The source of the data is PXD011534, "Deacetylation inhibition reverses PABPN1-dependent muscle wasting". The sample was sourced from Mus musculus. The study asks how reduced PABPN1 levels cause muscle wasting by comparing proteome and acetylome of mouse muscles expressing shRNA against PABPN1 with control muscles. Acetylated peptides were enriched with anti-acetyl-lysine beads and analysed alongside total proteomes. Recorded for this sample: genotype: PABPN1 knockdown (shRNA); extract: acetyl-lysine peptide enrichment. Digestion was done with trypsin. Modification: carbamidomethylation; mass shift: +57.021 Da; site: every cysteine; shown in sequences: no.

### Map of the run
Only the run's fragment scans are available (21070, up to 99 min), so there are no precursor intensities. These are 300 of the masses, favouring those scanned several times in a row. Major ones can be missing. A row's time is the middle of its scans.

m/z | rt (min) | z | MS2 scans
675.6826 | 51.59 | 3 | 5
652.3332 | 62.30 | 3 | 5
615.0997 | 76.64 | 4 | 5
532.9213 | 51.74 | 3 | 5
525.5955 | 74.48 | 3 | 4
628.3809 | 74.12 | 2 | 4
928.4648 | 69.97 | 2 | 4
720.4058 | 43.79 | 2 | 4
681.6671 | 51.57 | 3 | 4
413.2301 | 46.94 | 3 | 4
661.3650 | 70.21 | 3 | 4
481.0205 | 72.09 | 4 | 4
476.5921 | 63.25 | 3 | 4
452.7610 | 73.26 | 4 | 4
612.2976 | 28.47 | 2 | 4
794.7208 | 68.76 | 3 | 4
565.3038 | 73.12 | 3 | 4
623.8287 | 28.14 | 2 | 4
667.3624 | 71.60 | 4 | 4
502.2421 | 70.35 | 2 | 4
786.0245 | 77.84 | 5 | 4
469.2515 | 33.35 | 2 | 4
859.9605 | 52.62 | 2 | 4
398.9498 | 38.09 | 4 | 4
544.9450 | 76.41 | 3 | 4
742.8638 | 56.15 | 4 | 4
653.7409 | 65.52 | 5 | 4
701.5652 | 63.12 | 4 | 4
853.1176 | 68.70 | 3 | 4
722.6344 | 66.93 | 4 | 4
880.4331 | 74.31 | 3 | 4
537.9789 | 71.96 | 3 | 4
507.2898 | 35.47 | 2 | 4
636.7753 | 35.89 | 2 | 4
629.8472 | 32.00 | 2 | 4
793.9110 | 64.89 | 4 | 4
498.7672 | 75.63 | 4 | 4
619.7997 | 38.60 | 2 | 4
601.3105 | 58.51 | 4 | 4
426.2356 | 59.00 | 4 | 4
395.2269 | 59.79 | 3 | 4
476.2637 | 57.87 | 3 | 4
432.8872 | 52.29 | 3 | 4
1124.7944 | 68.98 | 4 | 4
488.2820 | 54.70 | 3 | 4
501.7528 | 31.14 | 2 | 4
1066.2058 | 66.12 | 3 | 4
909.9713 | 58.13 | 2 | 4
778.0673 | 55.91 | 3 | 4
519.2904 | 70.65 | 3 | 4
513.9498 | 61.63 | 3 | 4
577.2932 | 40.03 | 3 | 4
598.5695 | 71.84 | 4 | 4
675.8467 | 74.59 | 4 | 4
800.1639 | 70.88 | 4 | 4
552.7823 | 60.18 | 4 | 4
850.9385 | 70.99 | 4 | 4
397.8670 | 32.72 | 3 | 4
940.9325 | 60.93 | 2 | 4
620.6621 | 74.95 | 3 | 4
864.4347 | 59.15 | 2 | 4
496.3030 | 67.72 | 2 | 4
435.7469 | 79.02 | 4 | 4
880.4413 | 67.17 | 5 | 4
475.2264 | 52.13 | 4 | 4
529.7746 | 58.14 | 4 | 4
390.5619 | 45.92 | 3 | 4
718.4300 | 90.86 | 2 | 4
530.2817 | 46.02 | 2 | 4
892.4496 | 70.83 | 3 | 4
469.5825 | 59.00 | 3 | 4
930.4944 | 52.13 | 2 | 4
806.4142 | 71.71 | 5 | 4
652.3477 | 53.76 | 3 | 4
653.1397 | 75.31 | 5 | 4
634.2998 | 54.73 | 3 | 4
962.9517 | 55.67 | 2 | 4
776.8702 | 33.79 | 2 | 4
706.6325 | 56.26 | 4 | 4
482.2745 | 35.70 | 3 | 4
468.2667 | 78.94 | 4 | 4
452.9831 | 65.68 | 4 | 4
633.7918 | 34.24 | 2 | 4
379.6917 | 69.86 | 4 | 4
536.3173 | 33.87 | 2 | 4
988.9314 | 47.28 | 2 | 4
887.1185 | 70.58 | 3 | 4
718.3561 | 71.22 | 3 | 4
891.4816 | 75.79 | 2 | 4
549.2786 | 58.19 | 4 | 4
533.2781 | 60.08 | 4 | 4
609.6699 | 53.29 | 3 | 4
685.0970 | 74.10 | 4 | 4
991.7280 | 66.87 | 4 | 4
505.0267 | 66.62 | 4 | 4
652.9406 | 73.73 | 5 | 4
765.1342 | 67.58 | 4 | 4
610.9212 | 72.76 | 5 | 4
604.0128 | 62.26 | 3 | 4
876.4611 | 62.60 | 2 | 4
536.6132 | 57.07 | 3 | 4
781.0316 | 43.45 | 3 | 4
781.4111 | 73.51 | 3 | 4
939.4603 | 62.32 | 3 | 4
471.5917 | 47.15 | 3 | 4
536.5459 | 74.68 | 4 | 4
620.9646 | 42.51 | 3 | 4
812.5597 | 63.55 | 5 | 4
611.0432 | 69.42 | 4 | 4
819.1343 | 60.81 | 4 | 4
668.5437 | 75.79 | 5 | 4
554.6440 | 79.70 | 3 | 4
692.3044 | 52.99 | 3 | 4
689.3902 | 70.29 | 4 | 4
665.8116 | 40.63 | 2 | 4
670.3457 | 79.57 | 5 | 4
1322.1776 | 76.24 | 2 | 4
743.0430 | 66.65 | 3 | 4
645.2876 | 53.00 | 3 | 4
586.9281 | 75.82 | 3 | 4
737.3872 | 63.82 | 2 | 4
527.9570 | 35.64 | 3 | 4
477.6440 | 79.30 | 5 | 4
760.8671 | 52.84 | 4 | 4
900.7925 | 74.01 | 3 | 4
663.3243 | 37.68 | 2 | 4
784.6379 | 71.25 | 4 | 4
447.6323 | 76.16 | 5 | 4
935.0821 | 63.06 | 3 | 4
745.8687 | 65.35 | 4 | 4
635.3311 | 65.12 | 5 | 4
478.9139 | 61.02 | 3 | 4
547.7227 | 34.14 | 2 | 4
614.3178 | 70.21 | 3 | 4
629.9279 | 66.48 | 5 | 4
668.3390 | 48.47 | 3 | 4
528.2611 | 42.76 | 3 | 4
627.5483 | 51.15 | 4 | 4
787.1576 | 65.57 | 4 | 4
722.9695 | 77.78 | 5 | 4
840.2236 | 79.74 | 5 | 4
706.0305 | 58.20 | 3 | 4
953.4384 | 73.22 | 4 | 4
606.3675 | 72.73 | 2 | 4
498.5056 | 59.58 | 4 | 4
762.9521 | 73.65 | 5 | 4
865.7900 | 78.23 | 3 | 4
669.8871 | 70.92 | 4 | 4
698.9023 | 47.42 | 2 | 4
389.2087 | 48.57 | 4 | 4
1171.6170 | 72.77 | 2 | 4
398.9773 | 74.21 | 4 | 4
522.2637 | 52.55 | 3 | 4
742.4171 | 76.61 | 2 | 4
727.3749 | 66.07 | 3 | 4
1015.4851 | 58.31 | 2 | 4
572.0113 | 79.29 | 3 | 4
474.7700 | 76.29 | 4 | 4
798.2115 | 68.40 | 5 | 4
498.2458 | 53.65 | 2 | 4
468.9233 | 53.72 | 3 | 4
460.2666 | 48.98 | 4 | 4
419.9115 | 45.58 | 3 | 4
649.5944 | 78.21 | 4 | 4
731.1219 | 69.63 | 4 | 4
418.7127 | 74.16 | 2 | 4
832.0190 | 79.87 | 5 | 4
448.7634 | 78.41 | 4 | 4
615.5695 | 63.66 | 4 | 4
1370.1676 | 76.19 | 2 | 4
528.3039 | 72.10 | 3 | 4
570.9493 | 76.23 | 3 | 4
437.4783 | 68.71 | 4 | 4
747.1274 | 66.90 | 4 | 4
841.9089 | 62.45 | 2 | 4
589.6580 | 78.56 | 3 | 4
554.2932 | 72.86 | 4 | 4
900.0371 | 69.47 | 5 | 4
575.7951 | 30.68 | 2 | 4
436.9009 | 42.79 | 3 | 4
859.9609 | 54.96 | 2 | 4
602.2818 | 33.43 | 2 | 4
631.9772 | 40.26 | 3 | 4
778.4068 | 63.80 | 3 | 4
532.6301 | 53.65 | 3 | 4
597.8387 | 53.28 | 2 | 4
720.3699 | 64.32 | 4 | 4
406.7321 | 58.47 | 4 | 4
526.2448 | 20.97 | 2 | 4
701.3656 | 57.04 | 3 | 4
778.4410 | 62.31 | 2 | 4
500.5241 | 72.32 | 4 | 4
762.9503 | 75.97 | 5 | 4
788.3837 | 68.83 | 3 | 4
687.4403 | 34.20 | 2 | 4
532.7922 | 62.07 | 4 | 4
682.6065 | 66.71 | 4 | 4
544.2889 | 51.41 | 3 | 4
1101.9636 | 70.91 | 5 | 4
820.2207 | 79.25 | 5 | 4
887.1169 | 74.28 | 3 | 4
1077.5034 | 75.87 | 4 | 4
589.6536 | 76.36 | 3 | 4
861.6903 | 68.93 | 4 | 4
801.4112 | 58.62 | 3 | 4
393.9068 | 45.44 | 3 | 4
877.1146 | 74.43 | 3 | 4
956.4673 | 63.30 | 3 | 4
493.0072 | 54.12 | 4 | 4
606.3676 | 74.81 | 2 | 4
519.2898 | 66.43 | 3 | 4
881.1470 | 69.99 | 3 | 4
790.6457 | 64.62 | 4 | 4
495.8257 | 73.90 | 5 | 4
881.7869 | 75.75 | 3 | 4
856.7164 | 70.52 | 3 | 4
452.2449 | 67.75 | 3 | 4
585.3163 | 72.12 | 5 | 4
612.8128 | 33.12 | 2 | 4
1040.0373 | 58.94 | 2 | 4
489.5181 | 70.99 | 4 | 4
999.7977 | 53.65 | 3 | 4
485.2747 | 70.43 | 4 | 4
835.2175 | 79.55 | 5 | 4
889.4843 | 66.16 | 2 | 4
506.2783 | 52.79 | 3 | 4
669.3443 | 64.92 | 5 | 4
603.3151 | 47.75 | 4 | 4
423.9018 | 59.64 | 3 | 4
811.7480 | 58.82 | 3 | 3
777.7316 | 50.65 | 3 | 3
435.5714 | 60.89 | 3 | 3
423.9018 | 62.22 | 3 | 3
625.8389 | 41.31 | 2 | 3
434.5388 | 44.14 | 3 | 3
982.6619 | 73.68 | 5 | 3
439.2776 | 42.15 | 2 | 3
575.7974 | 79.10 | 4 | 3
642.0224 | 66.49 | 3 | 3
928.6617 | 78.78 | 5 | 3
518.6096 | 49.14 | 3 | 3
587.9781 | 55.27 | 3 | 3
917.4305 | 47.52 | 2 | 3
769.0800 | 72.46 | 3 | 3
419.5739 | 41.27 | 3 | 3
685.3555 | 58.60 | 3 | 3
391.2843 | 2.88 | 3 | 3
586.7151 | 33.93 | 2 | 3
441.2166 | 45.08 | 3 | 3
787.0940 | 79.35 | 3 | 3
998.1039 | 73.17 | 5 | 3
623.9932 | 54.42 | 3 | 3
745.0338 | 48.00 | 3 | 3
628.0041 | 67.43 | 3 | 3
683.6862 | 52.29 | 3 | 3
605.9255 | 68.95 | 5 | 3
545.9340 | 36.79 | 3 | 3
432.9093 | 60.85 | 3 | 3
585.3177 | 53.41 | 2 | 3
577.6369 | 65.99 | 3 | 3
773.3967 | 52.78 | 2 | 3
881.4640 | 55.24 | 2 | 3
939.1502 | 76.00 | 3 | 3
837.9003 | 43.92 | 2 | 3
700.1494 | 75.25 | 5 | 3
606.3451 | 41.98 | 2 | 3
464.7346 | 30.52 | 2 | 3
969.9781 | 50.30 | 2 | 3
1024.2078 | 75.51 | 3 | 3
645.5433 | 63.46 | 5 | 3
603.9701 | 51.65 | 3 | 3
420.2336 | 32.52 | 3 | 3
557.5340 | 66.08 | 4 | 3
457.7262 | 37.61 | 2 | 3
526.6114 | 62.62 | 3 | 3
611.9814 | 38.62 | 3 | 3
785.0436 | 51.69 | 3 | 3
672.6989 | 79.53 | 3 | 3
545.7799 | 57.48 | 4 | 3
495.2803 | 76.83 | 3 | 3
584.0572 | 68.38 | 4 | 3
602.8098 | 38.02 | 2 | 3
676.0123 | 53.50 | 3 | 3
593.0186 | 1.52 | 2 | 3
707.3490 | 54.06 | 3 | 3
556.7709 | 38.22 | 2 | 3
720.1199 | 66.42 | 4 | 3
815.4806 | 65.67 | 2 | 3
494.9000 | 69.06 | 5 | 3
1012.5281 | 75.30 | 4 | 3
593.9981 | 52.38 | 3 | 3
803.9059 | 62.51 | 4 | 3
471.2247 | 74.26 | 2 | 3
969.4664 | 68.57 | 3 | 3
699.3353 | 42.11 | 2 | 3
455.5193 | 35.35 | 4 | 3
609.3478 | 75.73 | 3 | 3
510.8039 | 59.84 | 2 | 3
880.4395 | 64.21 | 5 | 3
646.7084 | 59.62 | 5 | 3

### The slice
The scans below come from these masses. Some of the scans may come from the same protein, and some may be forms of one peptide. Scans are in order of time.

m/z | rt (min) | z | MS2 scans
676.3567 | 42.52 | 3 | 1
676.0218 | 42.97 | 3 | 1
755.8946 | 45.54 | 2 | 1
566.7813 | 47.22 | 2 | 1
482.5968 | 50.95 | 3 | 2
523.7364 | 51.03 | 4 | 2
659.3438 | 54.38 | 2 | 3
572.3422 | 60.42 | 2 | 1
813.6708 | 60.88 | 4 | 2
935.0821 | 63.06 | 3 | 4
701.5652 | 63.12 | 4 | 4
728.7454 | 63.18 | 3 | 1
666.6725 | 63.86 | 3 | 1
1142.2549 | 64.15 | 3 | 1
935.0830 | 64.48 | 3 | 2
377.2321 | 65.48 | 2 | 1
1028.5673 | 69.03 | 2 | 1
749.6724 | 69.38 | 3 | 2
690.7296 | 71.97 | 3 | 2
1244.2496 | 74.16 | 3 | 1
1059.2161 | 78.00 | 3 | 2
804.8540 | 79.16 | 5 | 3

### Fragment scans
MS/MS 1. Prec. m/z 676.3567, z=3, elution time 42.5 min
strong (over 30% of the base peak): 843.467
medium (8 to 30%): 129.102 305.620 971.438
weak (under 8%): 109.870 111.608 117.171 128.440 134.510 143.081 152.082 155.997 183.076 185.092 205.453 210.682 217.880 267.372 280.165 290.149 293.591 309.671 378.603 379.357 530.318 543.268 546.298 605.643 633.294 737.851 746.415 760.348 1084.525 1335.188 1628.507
Rank 1: AASGTKEDPNLVPSISNK[Acetyl]R as its M+1 isotope 0.90
From: Cytochrome c oxidase subunit 5B, mitochondrial (Cox5b, P19536)
Fragment annotation: y4 546.298 | y6 746.415 | y7 843.467 | b2 143.081 | b8 760.348 | b10 971.438 | b11 1084.525 | int(PS) 185.092

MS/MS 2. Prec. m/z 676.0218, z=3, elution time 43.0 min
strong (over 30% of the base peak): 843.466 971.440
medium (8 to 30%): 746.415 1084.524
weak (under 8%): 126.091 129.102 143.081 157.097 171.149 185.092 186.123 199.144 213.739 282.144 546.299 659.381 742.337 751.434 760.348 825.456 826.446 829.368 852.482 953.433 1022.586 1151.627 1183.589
Rank 1: AASGTKEDPNLVPSISNK[Acetyl]R 0.90
From: Cytochrome c oxidase subunit 5B, mitochondrial (Cox5b, P19536)
Fragment annotation: y4 546.299 | y5 659.381 | y6 746.415 | y7 843.466 | b2 143.081 | b8 760.348 | b10 971.440 | b11 1084.524 | b12 1183.589 | y7-H2O 825.456 | y7-NH3 826.446 | b8-H2O 742.337 | b10-H2O 953.433 | int(PS-CO) 157.097 | int(PS) 185.092 | imm. K(ac)-NH3 126.091

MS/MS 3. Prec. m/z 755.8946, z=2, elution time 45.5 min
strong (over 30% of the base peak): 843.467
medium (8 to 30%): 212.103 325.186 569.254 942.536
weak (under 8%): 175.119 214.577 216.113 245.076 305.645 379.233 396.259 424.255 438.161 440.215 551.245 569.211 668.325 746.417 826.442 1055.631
Compared with scan 2, the neutral mass is about 515.27 Da lighter. Recurring here: scan 2's y6 and y7. Shifted by that mass: that scan's b8 to 245.076 (b2 here), b11 to 569.254 (b5 here), b12 to 668.325 (b6 here).
Rank 1: EDPNLVPSISNK[Acetyl]R 0.99
From: Cytochrome c oxidase subunit 5B, mitochondrial (Cox5b, P19536)
Fragment annotation: y1 175.119 | y6 746.417 | y7 843.467 | y8 942.536 | b2 245.076 | b5 569.254 | b6 668.325 | y7-NH3 826.442 | b4-H2O 438.161 | b5-H2O 551.245 | int(PN) 212.103 | int(PNL) 325.186 | int(PNLV) 424.255 | int(DPNL) 440.215

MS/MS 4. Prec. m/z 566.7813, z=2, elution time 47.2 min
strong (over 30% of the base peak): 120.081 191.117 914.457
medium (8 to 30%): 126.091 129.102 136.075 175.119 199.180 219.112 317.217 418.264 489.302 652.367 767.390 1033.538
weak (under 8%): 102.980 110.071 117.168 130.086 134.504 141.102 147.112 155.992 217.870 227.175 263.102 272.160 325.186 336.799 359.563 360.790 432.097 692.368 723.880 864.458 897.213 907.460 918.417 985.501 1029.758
Rank 1: FAFDYATK[Acetyl]K 0.90
From: Isocitrate dehydrogenase [NAD] subunit, mitochondrial (Idh3b, Q91VA7)
Fragment annotation: y1 147.112 | y2 317.217 | y3 418.264 | y4 489.302 | y5 652.367 | y6 767.390 | y7 914.457 | y8 985.501 | b2 219.112 | y1-H2O 129.102 | y1-NH3 130.086 | a2 191.117 | int(FD) 263.102 | int(TK[Acetyl]) 272.160 | imm. F 120.081 | imm. K(ac)-NH3 126.091 | imm. Y 136.075

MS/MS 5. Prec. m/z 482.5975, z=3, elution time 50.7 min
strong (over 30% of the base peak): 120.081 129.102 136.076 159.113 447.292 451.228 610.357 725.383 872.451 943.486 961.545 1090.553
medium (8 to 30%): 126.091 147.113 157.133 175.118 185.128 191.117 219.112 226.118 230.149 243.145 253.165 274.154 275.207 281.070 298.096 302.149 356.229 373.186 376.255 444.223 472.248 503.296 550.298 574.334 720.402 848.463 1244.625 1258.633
Rank 1: IAK[Carbamyl]FAFDYATKK 0.90
From: Isocitrate dehydrogenase [NAD] subunit, mitochondrial (Idh3b, Q91VA7)
Fragment annotation: y1 147.113 | y2 275.207 | y3 376.255 | y4 447.292 | y5 610.357 | y6 725.383 | y7 872.451 | y8 943.486 | y8++ 472.248 | y9 1090.553 | b2 185.128 | b3 356.229 | b4 503.296 | b5 574.334 | y1-H2O 129.102 | y10-NH3 1244.625 | b4-H2O++ 243.145 | a2 157.133 | int(FA-CO) 191.117 | int(FA) 219.112 | int(TK) 230.149 | imm. F 120.081 | imm. Y 136.076

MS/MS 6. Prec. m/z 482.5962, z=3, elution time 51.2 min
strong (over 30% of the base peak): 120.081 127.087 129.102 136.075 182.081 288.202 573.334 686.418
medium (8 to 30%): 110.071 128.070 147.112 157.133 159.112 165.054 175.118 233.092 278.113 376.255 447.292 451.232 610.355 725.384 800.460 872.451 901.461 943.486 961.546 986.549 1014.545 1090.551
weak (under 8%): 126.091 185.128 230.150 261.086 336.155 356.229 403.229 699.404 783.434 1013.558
Rank 1: IAK[Acetyl]FAFDYATKK as its M+1 isotope 0.99
From: Isocitrate dehydrogenase [NAD] subunit, mitochondrial (Idh3b, Q91VA7)
Fragment annotation: y1 147.112 | y3 376.255 | y4 447.292 | y5 610.355 | y6 725.384 | y7 872.451 | y8 943.486 | y9 1090.551 | b2 185.128 | b5 573.334 | y1-H2O 129.102 | a2 157.133 | int(YAT) 336.155 | imm. F 120.081 | imm. K(ac)-NH3 126.091 | imm. Y 136.075

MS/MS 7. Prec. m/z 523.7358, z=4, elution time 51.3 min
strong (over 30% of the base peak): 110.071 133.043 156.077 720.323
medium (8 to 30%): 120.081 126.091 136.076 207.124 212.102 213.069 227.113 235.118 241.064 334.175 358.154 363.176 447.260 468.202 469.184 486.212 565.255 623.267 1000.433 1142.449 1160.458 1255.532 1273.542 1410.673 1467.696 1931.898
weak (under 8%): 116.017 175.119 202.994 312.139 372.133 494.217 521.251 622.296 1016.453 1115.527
Rank 1: CPNCGTHYK[Acetyl]LVPHQMAH 0.99
From: Cytochrome c oxidase subunit 5B, mitochondrial (Cox5b, P19536)
Fragment annotation: y1 156.077 | y2 227.113 | y3 358.154 | y4 486.212 | y5 623.267 | y5++ 312.139 | y6 720.323 | y16 1931.898 | b3 372.133 | b9 1160.458 | b10 1273.542 | y4-H2O 468.202 | y4-NH3 469.184 | b9-H2O 1142.449 | b10-H2O 1255.532 | a1 133.043 | int(PH-CO) 207.124 | int(PN) 212.102 | int(PH) 235.118 | int(YK[Acetyl]) 334.175 | int(PHQ) 363.176 | int(YK[Acetyl]L) 447.260 | int(PHQM) 494.217 | int(PHQMA) 565.255 | imm. H 110.071 | imm. K(ac)-NH3 126.091 | imm. Y 136.076

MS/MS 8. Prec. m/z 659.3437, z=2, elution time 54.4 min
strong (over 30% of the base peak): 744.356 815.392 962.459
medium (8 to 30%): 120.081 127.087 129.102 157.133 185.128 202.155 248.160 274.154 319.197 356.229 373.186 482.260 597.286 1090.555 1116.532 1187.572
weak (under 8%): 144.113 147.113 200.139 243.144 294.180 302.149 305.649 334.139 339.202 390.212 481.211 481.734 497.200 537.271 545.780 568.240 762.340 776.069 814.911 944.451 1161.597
Rank 1: IAK[Acetyl]FAFDYATK as its M+1 isotope 0.99
From: Isocitrate dehydrogenase [NAD] subunit, mitochondrial (Idh3b, Q91VA7)
Fragment annotation: y1 147.113 | y2 248.160 | y3 319.197 | y4 482.260 | y5 597.286 | y6 744.356 | y7 815.392 | y8 962.459 | y8++ 481.734 | b2 185.128 | y1-H2O 129.102 | y8-H2O 944.451 | a2 157.133 | int(AFD) 334.139 | int(FAFD) 481.211 | int(AFDY) 497.200 | imm. F 120.081

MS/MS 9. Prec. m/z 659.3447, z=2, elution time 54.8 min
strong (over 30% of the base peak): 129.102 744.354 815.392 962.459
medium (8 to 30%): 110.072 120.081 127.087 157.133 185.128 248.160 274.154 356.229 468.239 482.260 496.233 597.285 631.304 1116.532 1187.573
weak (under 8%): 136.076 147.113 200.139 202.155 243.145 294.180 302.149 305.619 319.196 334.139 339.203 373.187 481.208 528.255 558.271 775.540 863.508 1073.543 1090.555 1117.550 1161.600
Rank 1: IAK[Acetyl]FAFDYATK as its M+1 isotope 0.99
From: Isocitrate dehydrogenase [NAD] subunit, mitochondrial (Idh3b, Q91VA7)
Fragment annotation: y1 147.113 | y2 248.160 | y3 319.196 | y4 482.260 | y5 597.285 | y6 744.354 | y7 815.392 | y8 962.459 | b2 185.128 | y1-H2O 129.102 | y9-NH3++ 558.271 | a2 157.133 | int(AFD) 334.139 | int(FAFD) 481.208 | imm. F 120.081 | imm. Y 136.076

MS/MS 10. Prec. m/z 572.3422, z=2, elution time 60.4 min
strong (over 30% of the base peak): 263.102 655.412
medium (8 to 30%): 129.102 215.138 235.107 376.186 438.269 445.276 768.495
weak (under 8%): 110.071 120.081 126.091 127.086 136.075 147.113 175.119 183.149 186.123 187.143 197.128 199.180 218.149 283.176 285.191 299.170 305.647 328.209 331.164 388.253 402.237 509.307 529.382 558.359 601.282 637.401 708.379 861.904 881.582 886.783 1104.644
Rank 1: DFLIPIGK[Acetyl]AK 0.99
From: Pyruvate dehydrogenase E1 component subunit beta, mitochondrial (Pdhb, Q9D051)
Fragment annotation: y1 147.113 | y2 218.149 | y3 388.253 | y4 445.276 | y5 558.359 | y6 655.412 | y6++ 328.209 | y7 768.495 | y8 881.582 | b2 263.102 | b3 376.186 | y1-H2O 129.102 | a2 235.107 | int(GK[Acetyl]A) 299.170 | int(PIGK[Acetyl]) 438.269 | int(PIGK[Acetyl]A) 509.307 | imm. F 120.081 | imm. K(ac)-NH3 126.091

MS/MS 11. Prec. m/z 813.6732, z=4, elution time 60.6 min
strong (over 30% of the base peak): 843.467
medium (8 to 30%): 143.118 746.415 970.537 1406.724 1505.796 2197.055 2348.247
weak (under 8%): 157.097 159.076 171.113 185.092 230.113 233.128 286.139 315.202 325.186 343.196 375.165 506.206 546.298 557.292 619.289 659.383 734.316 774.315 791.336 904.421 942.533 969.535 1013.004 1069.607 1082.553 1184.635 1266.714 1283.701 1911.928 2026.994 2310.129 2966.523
Against scan 2, the neutral mass is about 1225.62 Da heavier. Recurring here: scan 2's y4, y5, y6 and y7. Shifted by that mass: that scan's b10 to 2197.055 (b21 here), b11 to 2310.129 (b22 here).
Rank 1: GLDPYNMLPPKAASGTKEDPNLVPSISNK[Acetyl]R 0.90
From: Cytochrome c oxidase subunit 5B, mitochondrial (Cox5b, P19536)
Fragment annotation: y4 546.298 | y5 659.383 | y6 746.415 | y7 843.467 | y8 942.533 | y11 1266.714 | y22 2348.247 | y27 2966.523 | b2 171.113 | b3 286.139 | b7 791.336 | b8 904.421 | b21 2197.055 | b22 2310.129 | b7-NH3 774.315 | a2 143.118 | int(PS-CO) 157.097 | int(PS) 185.092 | int(PNL) 325.186 | int(PYN) 375.165 | int(PYNM) 506.206 | int(PYNML) 619.289
Another precursor seems to contribute: TGAIVDVPVGEELLGR (2+), giving b2 159.076 | b3 230.113 | b4 343.196 | b6 557.292 | y9 969.535

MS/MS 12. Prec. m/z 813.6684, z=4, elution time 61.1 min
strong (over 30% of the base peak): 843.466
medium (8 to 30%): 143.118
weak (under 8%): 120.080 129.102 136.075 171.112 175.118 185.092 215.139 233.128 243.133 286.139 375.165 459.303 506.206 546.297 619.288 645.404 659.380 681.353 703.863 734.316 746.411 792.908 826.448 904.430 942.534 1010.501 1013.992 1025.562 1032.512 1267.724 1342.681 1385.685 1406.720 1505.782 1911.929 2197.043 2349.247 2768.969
The same precursor as scan 11 and at about the same time. Shared peaks include that scan's b2, b3, b21, y4, y5, y6, y7 and y8.
Rank 1: GLDPYNMLPPKAASGTKEDPNLVPSISNK[Acetyl]R 0.90
From: Cytochrome c oxidase subunit 5B, mitochondrial (Cox5b, P19536)
Fragment annotation: y1 175.118 | y4 546.297 | y5 659.380 | y6 746.411 | y7 843.466 | y8 942.534 | b2 171.112 | b3 286.139 | b21 2197.043 | a2 143.118 | int(PS) 185.092 | int(PYN) 375.165 | int(PYNM) 506.206 | int(PYNML) 619.288 | imm. Y 136.075

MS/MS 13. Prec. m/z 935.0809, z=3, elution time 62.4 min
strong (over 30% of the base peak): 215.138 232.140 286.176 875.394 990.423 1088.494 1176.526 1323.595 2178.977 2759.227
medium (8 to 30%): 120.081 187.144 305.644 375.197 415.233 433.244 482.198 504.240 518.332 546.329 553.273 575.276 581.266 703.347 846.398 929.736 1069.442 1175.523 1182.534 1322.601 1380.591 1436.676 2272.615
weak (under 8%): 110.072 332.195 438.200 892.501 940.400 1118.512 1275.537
Rank 1: ASGEHVTEEEIESLMK[Acetyl]DGDKNNDGR as its M+1 isotope 0.90
From: Troponin C, skeletal muscle (Tnnc2, P20801)
Fragment annotation: y2 232.140 | y6 703.347 | y8 875.394 | y8++ 438.200 | y9 990.423 | y23++ 1322.601 | b5 482.198 | b6 581.266 | b9 940.400 | b10 1069.442 | b11 1182.534 | b13-H2O 1380.591 | a6 553.273 | int(LMK[Acetyl]) 415.233 | imm. H 110.072

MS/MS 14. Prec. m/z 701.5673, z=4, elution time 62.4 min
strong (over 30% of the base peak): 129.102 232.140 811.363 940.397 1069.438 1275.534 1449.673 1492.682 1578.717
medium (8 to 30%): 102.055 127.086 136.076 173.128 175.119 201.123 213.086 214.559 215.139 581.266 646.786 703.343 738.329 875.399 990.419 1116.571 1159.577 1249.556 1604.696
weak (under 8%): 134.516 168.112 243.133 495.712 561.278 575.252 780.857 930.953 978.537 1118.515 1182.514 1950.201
Rank 1: ASGEHVTEEEIESLMK[Acetyl]DGDKNNDGR as its M+1 isotope 0.90
From: Troponin C, skeletal muscle (Tnnc2, P20801)
Fragment annotation: y1 175.119 | y2 232.140 | y5 575.252 | y6 703.343 | y8 875.399 | y9 990.419 | y9++ 495.712 | b6 581.266 | b8 811.363 | b9 940.397 | b10 1069.438 | b11 1182.514 | imm. E 102.055

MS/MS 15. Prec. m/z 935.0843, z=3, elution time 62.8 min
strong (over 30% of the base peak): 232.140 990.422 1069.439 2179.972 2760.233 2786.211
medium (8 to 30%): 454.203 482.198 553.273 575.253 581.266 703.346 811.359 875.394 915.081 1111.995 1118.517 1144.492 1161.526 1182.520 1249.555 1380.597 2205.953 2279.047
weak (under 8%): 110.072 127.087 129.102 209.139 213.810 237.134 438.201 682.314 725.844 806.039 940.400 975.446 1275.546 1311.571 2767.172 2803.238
Rank 1: ASGEHVTEEEIESLMK[Acetyl]DGDKNNDGR as its M+1 isotope 0.99
From: Troponin C, skeletal muscle (Tnnc2, P20801)
Fragment annotation: y2 232.140 | y5 575.253 | y6 703.346 | y8 875.394 | y8++ 438.201 | y9 990.422 | b5 482.198 | b6 581.266 | b7 682.314 | b8 811.359 | b9 940.400 | b10 1069.439 | b11 1182.520 | b12 1311.571 | b13-H2O 1380.597 | a5 454.203 | a6 553.273 | int(HV-CO) 209.139 | int(HV) 237.134 | imm. H 110.072

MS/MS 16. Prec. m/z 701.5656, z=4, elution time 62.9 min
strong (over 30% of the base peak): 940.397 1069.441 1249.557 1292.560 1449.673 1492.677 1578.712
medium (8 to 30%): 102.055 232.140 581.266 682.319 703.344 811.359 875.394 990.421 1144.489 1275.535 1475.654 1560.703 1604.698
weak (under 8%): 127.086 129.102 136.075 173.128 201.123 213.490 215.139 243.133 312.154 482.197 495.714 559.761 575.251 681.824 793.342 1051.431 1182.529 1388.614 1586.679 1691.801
Rank 1: unknown

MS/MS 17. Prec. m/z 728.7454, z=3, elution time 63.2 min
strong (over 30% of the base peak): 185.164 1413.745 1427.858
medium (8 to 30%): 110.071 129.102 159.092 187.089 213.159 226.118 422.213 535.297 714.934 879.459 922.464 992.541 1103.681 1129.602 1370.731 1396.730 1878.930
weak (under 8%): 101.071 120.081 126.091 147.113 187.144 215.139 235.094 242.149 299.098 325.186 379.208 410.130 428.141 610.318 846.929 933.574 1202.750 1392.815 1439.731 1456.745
Rank 1: VLEDNSVPQVK[Acetyl]DIIFAVKK 0.85
From: Pyruvate dehydrogenase E1 component subunit beta, mitochondrial (Pdhb, Q9D051)
Fragment annotation: y1 147.113 | y8 933.574 | y9 1103.681 | y10 1202.750 | y12 1427.858 | b2 213.159 | y1-H2O 129.102 | a2 185.164 | int(VPQ) 325.186 | int(PQVK[Acetyl]D) 610.318 | imm. Q 101.071 | imm. F 120.081 | imm. K(ac)-NH3 126.091

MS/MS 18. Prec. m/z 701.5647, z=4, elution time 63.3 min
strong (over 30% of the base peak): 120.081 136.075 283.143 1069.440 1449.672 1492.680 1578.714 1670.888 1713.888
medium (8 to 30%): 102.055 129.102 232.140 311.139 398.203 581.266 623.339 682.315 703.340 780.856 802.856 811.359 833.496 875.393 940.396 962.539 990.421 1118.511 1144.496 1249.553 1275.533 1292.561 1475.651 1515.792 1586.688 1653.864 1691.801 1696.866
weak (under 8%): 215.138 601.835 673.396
Rank 1: ASGEHVTEEEIESLMK[Acetyl]DGDKNNDGR as its M+1 isotope 0.90
From: Troponin C, skeletal muscle (Tnnc2, P20801)
Fragment annotation: y2 232.140 | y6 703.340 | y8 875.393 | y9 990.421 | b6 581.266 | b7 682.315 | b8 811.359 | b9 940.396 | b10 1069.440 | imm. E 102.055

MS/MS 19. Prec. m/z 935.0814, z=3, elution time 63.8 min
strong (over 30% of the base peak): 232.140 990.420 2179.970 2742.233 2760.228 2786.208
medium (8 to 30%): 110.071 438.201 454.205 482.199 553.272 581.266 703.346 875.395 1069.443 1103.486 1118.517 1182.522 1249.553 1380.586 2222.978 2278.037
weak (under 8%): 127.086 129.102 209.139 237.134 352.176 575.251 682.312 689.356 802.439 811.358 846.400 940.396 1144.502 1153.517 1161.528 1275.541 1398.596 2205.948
Rank 1: none found

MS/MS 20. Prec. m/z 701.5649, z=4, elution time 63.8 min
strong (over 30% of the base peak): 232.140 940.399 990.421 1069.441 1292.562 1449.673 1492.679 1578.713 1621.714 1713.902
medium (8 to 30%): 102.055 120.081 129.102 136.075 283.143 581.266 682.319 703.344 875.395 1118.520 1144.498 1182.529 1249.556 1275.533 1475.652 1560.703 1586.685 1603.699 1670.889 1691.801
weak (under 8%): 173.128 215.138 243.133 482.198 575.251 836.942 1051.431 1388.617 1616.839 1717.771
Rank 1: ASGEHVTEEEIESLMK[Carbamyl]DGDKNNDGR 0.80
From: Troponin C, skeletal muscle (Tnnc2, P20801), if the peptide is right
Fragment annotation: y2 232.140 | y5 575.251 | y6 703.344 | y8 875.395 | y9 990.421 | y11 1292.562 | y13 1492.679 | y14 1621.714 | b5 482.198 | b6 581.266 | b7 682.319 | b9 940.399 | b10 1069.441 | b11 1182.529 | y10-NH3 1144.498 | y11-NH3 1275.533 | y12-NH3 1388.617 | y13-NH3 1475.652 | y14-H2O 1603.699 | y15-NH3 1717.771 | b10-H2O 1051.431 | int(EI-CO) 215.138 | int(EI) 243.133 | imm. E 102.055

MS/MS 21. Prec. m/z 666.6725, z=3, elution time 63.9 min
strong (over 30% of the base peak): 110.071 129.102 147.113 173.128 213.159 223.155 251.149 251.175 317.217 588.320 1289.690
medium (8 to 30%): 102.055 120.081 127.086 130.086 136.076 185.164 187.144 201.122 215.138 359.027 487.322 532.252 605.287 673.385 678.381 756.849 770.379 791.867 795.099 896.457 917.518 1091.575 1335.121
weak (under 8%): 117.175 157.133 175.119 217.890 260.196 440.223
Rank 1: HLNLEYHSSMIADAVK[Acetyl]K 0.99
From: Isocitrate dehydrogenase [NAD] subunit, mitochondrial (Idh3b, Q91VA7)
Fragment annotation: y1 147.113 | y2 317.217 | y4 487.322 | y6 673.385 | y8 917.518 | y10 1091.575 | b2 251.149 | b6 770.379 | b14++ 791.867 | y1-H2O 129.102 | y1-NH3 130.086 | b9-H2O++ 532.252 | a2 223.155 | imm. E 102.055 | imm. H 110.071 | imm. Y 136.076

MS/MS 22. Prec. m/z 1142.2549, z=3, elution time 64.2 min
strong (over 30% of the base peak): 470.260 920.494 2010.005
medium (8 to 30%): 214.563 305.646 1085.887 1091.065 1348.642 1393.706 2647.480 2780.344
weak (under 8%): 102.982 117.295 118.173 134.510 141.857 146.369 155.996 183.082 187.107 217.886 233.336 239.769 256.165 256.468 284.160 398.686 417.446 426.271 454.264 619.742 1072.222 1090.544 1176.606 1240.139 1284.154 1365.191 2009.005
Rank 1: no reliable match

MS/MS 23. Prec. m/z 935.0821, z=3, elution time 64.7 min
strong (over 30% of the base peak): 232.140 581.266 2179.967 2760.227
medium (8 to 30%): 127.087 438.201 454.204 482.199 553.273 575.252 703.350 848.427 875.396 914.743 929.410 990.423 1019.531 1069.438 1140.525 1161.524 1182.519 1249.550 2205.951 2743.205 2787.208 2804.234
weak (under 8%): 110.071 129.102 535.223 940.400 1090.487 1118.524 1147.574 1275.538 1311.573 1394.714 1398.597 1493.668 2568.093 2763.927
Rank 1: none found

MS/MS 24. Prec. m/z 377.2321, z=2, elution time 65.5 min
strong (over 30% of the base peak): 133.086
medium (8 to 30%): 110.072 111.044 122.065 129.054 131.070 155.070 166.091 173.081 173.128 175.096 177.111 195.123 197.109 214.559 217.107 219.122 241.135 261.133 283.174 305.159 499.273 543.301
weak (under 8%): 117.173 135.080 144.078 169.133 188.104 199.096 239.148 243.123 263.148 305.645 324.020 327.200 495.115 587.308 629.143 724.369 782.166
Rank 1: none found

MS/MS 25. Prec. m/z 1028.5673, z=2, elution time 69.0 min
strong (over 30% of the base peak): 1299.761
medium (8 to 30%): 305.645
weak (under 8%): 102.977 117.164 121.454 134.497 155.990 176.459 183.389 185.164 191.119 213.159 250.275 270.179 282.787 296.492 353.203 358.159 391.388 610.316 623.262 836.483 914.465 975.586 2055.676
Rank 1: VLEDNSVPQVKDIIFAVK[Acetyl] 0.35 or VLEDNSVPQVK[Acetyl]DIIFAVK 0.25
The peaks do not settle the modification site.
From: Pyruvate dehydrogenase E1 component subunit beta, mitochondrial (Pdhb, Q9D051), if the peptide is right
Fragment annotation, taking the likeliest candidate: y8 975.586 | y11 1299.761 | b2 213.159 | y2-H2O 270.179 | a2 185.164 | int(LED) 358.159

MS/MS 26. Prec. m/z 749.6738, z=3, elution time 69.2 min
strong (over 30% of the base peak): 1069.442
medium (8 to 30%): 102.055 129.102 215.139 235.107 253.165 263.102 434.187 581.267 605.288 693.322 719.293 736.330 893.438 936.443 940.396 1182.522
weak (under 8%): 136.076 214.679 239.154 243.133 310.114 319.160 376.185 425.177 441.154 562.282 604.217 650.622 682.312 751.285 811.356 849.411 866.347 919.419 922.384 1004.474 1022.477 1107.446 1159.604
Rank 1: ASGEHVTEEEIESLMK[Carbamyl]DGDK 0.90
From: Troponin C, skeletal muscle (Tnnc2, P20801)
Fragment annotation: y3 319.160 | y4 434.187 | y5 605.288 | y6 736.330 | y7 849.411 | y8 936.443 | b6 581.267 | b7 682.312 | b8 811.356 | b9 940.396 | b10 1069.442 | b11 1182.522 | y1-H2O 129.102 | y8-NH3 919.419 | b9-H2O 922.384 | int(EI-CO) 215.139 | int(EI) 243.133 | imm. E 102.055

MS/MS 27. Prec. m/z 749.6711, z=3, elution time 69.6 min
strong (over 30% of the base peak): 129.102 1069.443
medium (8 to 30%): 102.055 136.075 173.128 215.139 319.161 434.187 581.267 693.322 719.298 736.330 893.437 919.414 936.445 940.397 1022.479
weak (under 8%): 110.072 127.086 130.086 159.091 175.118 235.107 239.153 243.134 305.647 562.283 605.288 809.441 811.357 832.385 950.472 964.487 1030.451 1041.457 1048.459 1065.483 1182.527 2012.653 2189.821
Same precursor as scan 26 and at about the same time. Shared peaks include scan 26's b9, b10, b11, y3, y4, y5, y6 and y8.
Rank 1: ASGEHVTEEEIESLMK[Carbamyl]DGDK 0.90
From: Troponin C, skeletal muscle (Tnnc2, P20801)
Fragment annotation: y3 319.161 | y4 434.187 | y5 605.288 | y6 736.330 | y8 936.445 | y9 1065.483 | b6 581.267 | b8 811.357 | b9 940.397 | b10 1069.443 | b11 1182.527 | y1-H2O 129.102 | y1-NH3 130.086 | y6-NH3 719.298 | y7-NH3 832.385 | y8-NH3 919.414 | y9-NH3 1048.459 | int(EI-CO) 215.139 | int(EI) 243.134 | imm. E 102.055 | imm. H 110.072

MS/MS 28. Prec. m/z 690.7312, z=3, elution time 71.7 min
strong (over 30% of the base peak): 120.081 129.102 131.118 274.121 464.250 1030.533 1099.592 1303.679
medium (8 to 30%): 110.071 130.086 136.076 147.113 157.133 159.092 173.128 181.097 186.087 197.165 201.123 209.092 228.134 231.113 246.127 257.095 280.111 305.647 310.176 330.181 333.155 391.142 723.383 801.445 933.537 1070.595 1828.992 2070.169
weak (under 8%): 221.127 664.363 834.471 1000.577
Rank 1: KLDLFANVVHVK[Acetyl]SLPGYK 0.90
From: Isocitrate dehydrogenase [NAD] subunit, mitochondrial (Idh3b, Q91VA7)
Fragment annotation: y1 147.113 | y2 310.176 | y4 464.250 | y6 664.363 | y7 834.471 | y8 933.537 | y9 1070.595 | y16 1828.992 | b9 1000.577 | y1-H2O 129.102 | y1-NH3 130.086 | precursor 2070.169 | int(FAN) 333.155 | imm. H 110.071 | imm. F 120.081 | imm. Y 136.076

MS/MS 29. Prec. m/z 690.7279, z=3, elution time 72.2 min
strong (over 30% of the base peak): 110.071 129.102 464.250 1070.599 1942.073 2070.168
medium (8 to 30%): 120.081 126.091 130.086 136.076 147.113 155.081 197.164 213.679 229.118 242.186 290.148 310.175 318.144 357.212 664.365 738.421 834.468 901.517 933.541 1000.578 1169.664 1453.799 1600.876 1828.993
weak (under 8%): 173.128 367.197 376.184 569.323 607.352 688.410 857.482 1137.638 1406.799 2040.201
The same precursor as scan 28 and at about the same time. The peaks in common include that scan's y1, y2, y4, y6, y7, y8, y9 and y16.
Rank 1: KLDLFANVVHVK[Acetyl]SLPGYK 0.99
From: Isocitrate dehydrogenase [NAD] subunit, mitochondrial (Idh3b, Q91VA7)
Fragment annotation: y1 147.113 | y2 310.175 | y3 367.197 | y4 464.250 | y6 664.365 | y7 834.468 | y8 933.541 | y9 1070.599 | y10 1169.664 | y13 1453.799 | y14 1600.876 | y15++ 857.482 | y16 1828.993 | y17 1942.073 | b2 242.186 | b3 357.212 | b8 901.517 | b9 1000.578 | b10 1137.638 | b10++ 569.323 | y1-H2O 129.102 | y1-NH3 130.086 | b13-H2O++ 738.421 | precursor 2070.168 | int(PG) 155.081 | int(LD) 229.118 | int(PGY) 318.144 | int(DLF) 376.184 | imm. H 110.071 | imm. F 120.081 | imm. K(ac)-NH3 126.091 | imm. Y 136.076

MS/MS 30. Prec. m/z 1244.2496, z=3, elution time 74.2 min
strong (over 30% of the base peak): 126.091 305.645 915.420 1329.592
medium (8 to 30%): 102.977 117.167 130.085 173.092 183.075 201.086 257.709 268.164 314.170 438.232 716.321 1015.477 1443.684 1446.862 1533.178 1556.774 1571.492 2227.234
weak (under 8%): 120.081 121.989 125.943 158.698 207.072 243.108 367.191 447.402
Rank 1: EAINQGMDEELERDEK[Acetyl]VFLLGEEVAQYDGAYK 0.60
From: Pyruvate dehydrogenase E1 component subunit beta, mitochondrial (Pdhb, Q9D051), if the peptide is right
Fragment annotation: y4 438.232 | y6 716.321 | y8 915.420 | y12 1329.592 | b2 201.086 | b3 314.170 | y1-NH3 130.085 | b2-H2O 183.075 | a2 173.092 | int(NQ) 243.108 | imm. F 120.081 | imm. K(ac)-NH3 126.091

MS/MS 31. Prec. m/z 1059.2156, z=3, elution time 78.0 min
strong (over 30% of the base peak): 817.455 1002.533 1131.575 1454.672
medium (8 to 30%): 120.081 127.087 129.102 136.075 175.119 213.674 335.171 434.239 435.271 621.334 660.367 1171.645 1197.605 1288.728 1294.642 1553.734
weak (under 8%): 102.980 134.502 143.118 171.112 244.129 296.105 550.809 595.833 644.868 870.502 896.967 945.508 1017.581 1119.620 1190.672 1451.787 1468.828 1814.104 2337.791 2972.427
Rank 1: GLVDKFPLFTAVYK[Acetyl]VCYEGQPVGEFIR as its M+1 isotope 0.99
From: Glycerol-3-phosphate dehydrogenase [NAD(+)], cytoplasmic (Gpd1, P13707)
Fragment annotation: y1 175.119 | y3 435.271 | y5 621.334 | y7 817.455 | y8 945.508 | y9 1002.533 | y10 1131.575 | y11 1294.642 | y12 1454.672 | y13 1553.734 | b2 171.112 | b6 660.367 | b8 870.502 | b9 1017.581 | b12 1288.728 | b12++ 644.868 | b13 1451.787 | b10-H2O++ 550.809 | b11-H2O 1171.645 | a2 143.118 | int(DK) 244.129 | imm. F 120.081 | imm. Y 136.075

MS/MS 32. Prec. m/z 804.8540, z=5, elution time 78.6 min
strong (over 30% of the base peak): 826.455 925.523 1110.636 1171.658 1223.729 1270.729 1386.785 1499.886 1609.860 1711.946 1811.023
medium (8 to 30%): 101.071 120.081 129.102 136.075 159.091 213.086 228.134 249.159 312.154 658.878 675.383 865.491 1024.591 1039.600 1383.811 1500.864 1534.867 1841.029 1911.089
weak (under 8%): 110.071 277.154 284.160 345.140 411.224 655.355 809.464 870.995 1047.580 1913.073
Rank 1: YLPGHKLPPNVVAIPDVVQAATGADILVFVVPHQFIGK 0.90
From: Glycerol-3-phosphate dehydrogenase [NAD(+)], cytoplasmic (Gpd1, P13707)
Fragment annotation: y7 826.455 | y8 925.523 | y9 1024.591 | y10 1171.658 | y11 1270.729 | y12 1383.811 | y17 1841.029 | b2 277.154 | b7 809.464 | b13 1386.785 | b16 1711.946 | b17 1811.023 | y1-H2O 129.102 | y20-NH3++ 1047.580 | a2 249.159 | int(PD) 213.086 | int(VQ) 228.134 | int(PDV) 312.154 | int(TGAD) 345.140 | int(PDVV) 411.224 | imm. Q 101.071 | imm. H 110.071 | imm. F 120.081 | imm. Y 136.075

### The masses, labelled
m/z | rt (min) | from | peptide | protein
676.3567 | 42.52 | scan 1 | AASGTKEDPNLVPSISNK[Acetyl]R as its M+1 isotope | Cox5b
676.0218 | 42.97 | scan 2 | AASGTKEDPNLVPSISNK[Acetyl]R | Cox5b
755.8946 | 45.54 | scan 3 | EDPNLVPSISNK[Acetyl]R | Cox5b
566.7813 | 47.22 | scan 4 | FAFDYATK[Acetyl]K | Idh3b
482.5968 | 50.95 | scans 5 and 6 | IAK[Acetyl]FAFDYATKK as its M+1 isotope | Idh3b
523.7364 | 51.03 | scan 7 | CPNCGTHYK[Acetyl]LVPHQMAH | Cox5b
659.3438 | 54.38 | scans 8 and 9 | IAK[Acetyl]FAFDYATK as its M+1 isotope | Idh3b
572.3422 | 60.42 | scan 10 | DFLIPIGK[Acetyl]AK | Pdhb
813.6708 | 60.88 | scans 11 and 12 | GLDPYNMLPPKAASGTKEDPNLVPSISNK[Acetyl]R | Cox5b
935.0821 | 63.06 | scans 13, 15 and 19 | ASGEHVTEEEIESLMK[Acetyl]DGDKNNDGR as its M+1 isotope | Tnnc2
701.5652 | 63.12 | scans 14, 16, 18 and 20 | ASGEHVTEEEIESLMK[Acetyl]DGDKNNDGR as its M+1 isotope | Tnnc2
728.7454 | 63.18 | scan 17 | VLEDNSVPQVK[Acetyl]DIIFAVKK | Pdhb
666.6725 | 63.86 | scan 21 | HLNLEYHSSMIADAVK[Acetyl]K | Idh3b
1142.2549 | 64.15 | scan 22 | no label | -
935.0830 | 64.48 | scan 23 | no label | -
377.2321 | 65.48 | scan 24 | no label | -
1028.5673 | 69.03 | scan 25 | VLEDNSVPQVKDIIFAVK[Acetyl] (only a guess) | Pdhb, if the peptide is right
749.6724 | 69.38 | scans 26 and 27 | ASGEHVTEEEIESLMK[Carbamyl]DGDK | Tnnc2
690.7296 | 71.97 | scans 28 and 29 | KLDLFANVVHVK[Acetyl]SLPGYK | Idh3b
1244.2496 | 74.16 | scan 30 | EAINQGMDEELERDEK[Acetyl]VFLLGEEVAQYDGAYK (uncertain) | Pdhb, if the peptide is right
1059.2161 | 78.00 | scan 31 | GLVDKFPLFTAVYK[Acetyl]VCYEGQPVGEFIR as its M+1 isotope | Gpd1
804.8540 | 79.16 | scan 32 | YLPGHKLPPNVVAIPDVVQAATGADILVFVVPHQFIGK | Gpd1

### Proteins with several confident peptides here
- Scans 1, 2, 3, 7, 11 and 12: 4 peptides of Cytochrome c oxidase subunit 5B, mitochondrial (Cox5b, P19536). These scans cover residues 57-86 and 112-128 of its 128 residues.
- Scans 4, 5, 6, 8, 9, 21, 28 and 29: 5 peptides of Isocitrate dehydrogenase [NAD] subunit, mitochondrial (Idh3b, Q91VA7). These scans cover residues 134-151, 196-207 and 334-350 of its 384 residues.
- Scans 10 and 17: 2 peptides of Pyruvate dehydrogenase E1 component subunit beta, mitochondrial (Pdhb, Q9D051). These scans cover residues 220-229 and 337-355 of its 359 residues. Scans 25 and 30 may belong here too.
- Scans 13, 14, 15, 18, 26 and 27: 2 peptides of Troponin C, skeletal muscle (Tnnc2, P20801). These scans cover residues 122-146 of its 160 residues. Scan 20 may belong here too.
- Scans 31 and 32: 2 peptides of Glycerol-3-phosphate dehydrogenase [NAD(+)], cytoplasmic (Gpd1, P13707). These scans cover residues 63-100 and 314-340 of its 349 residues.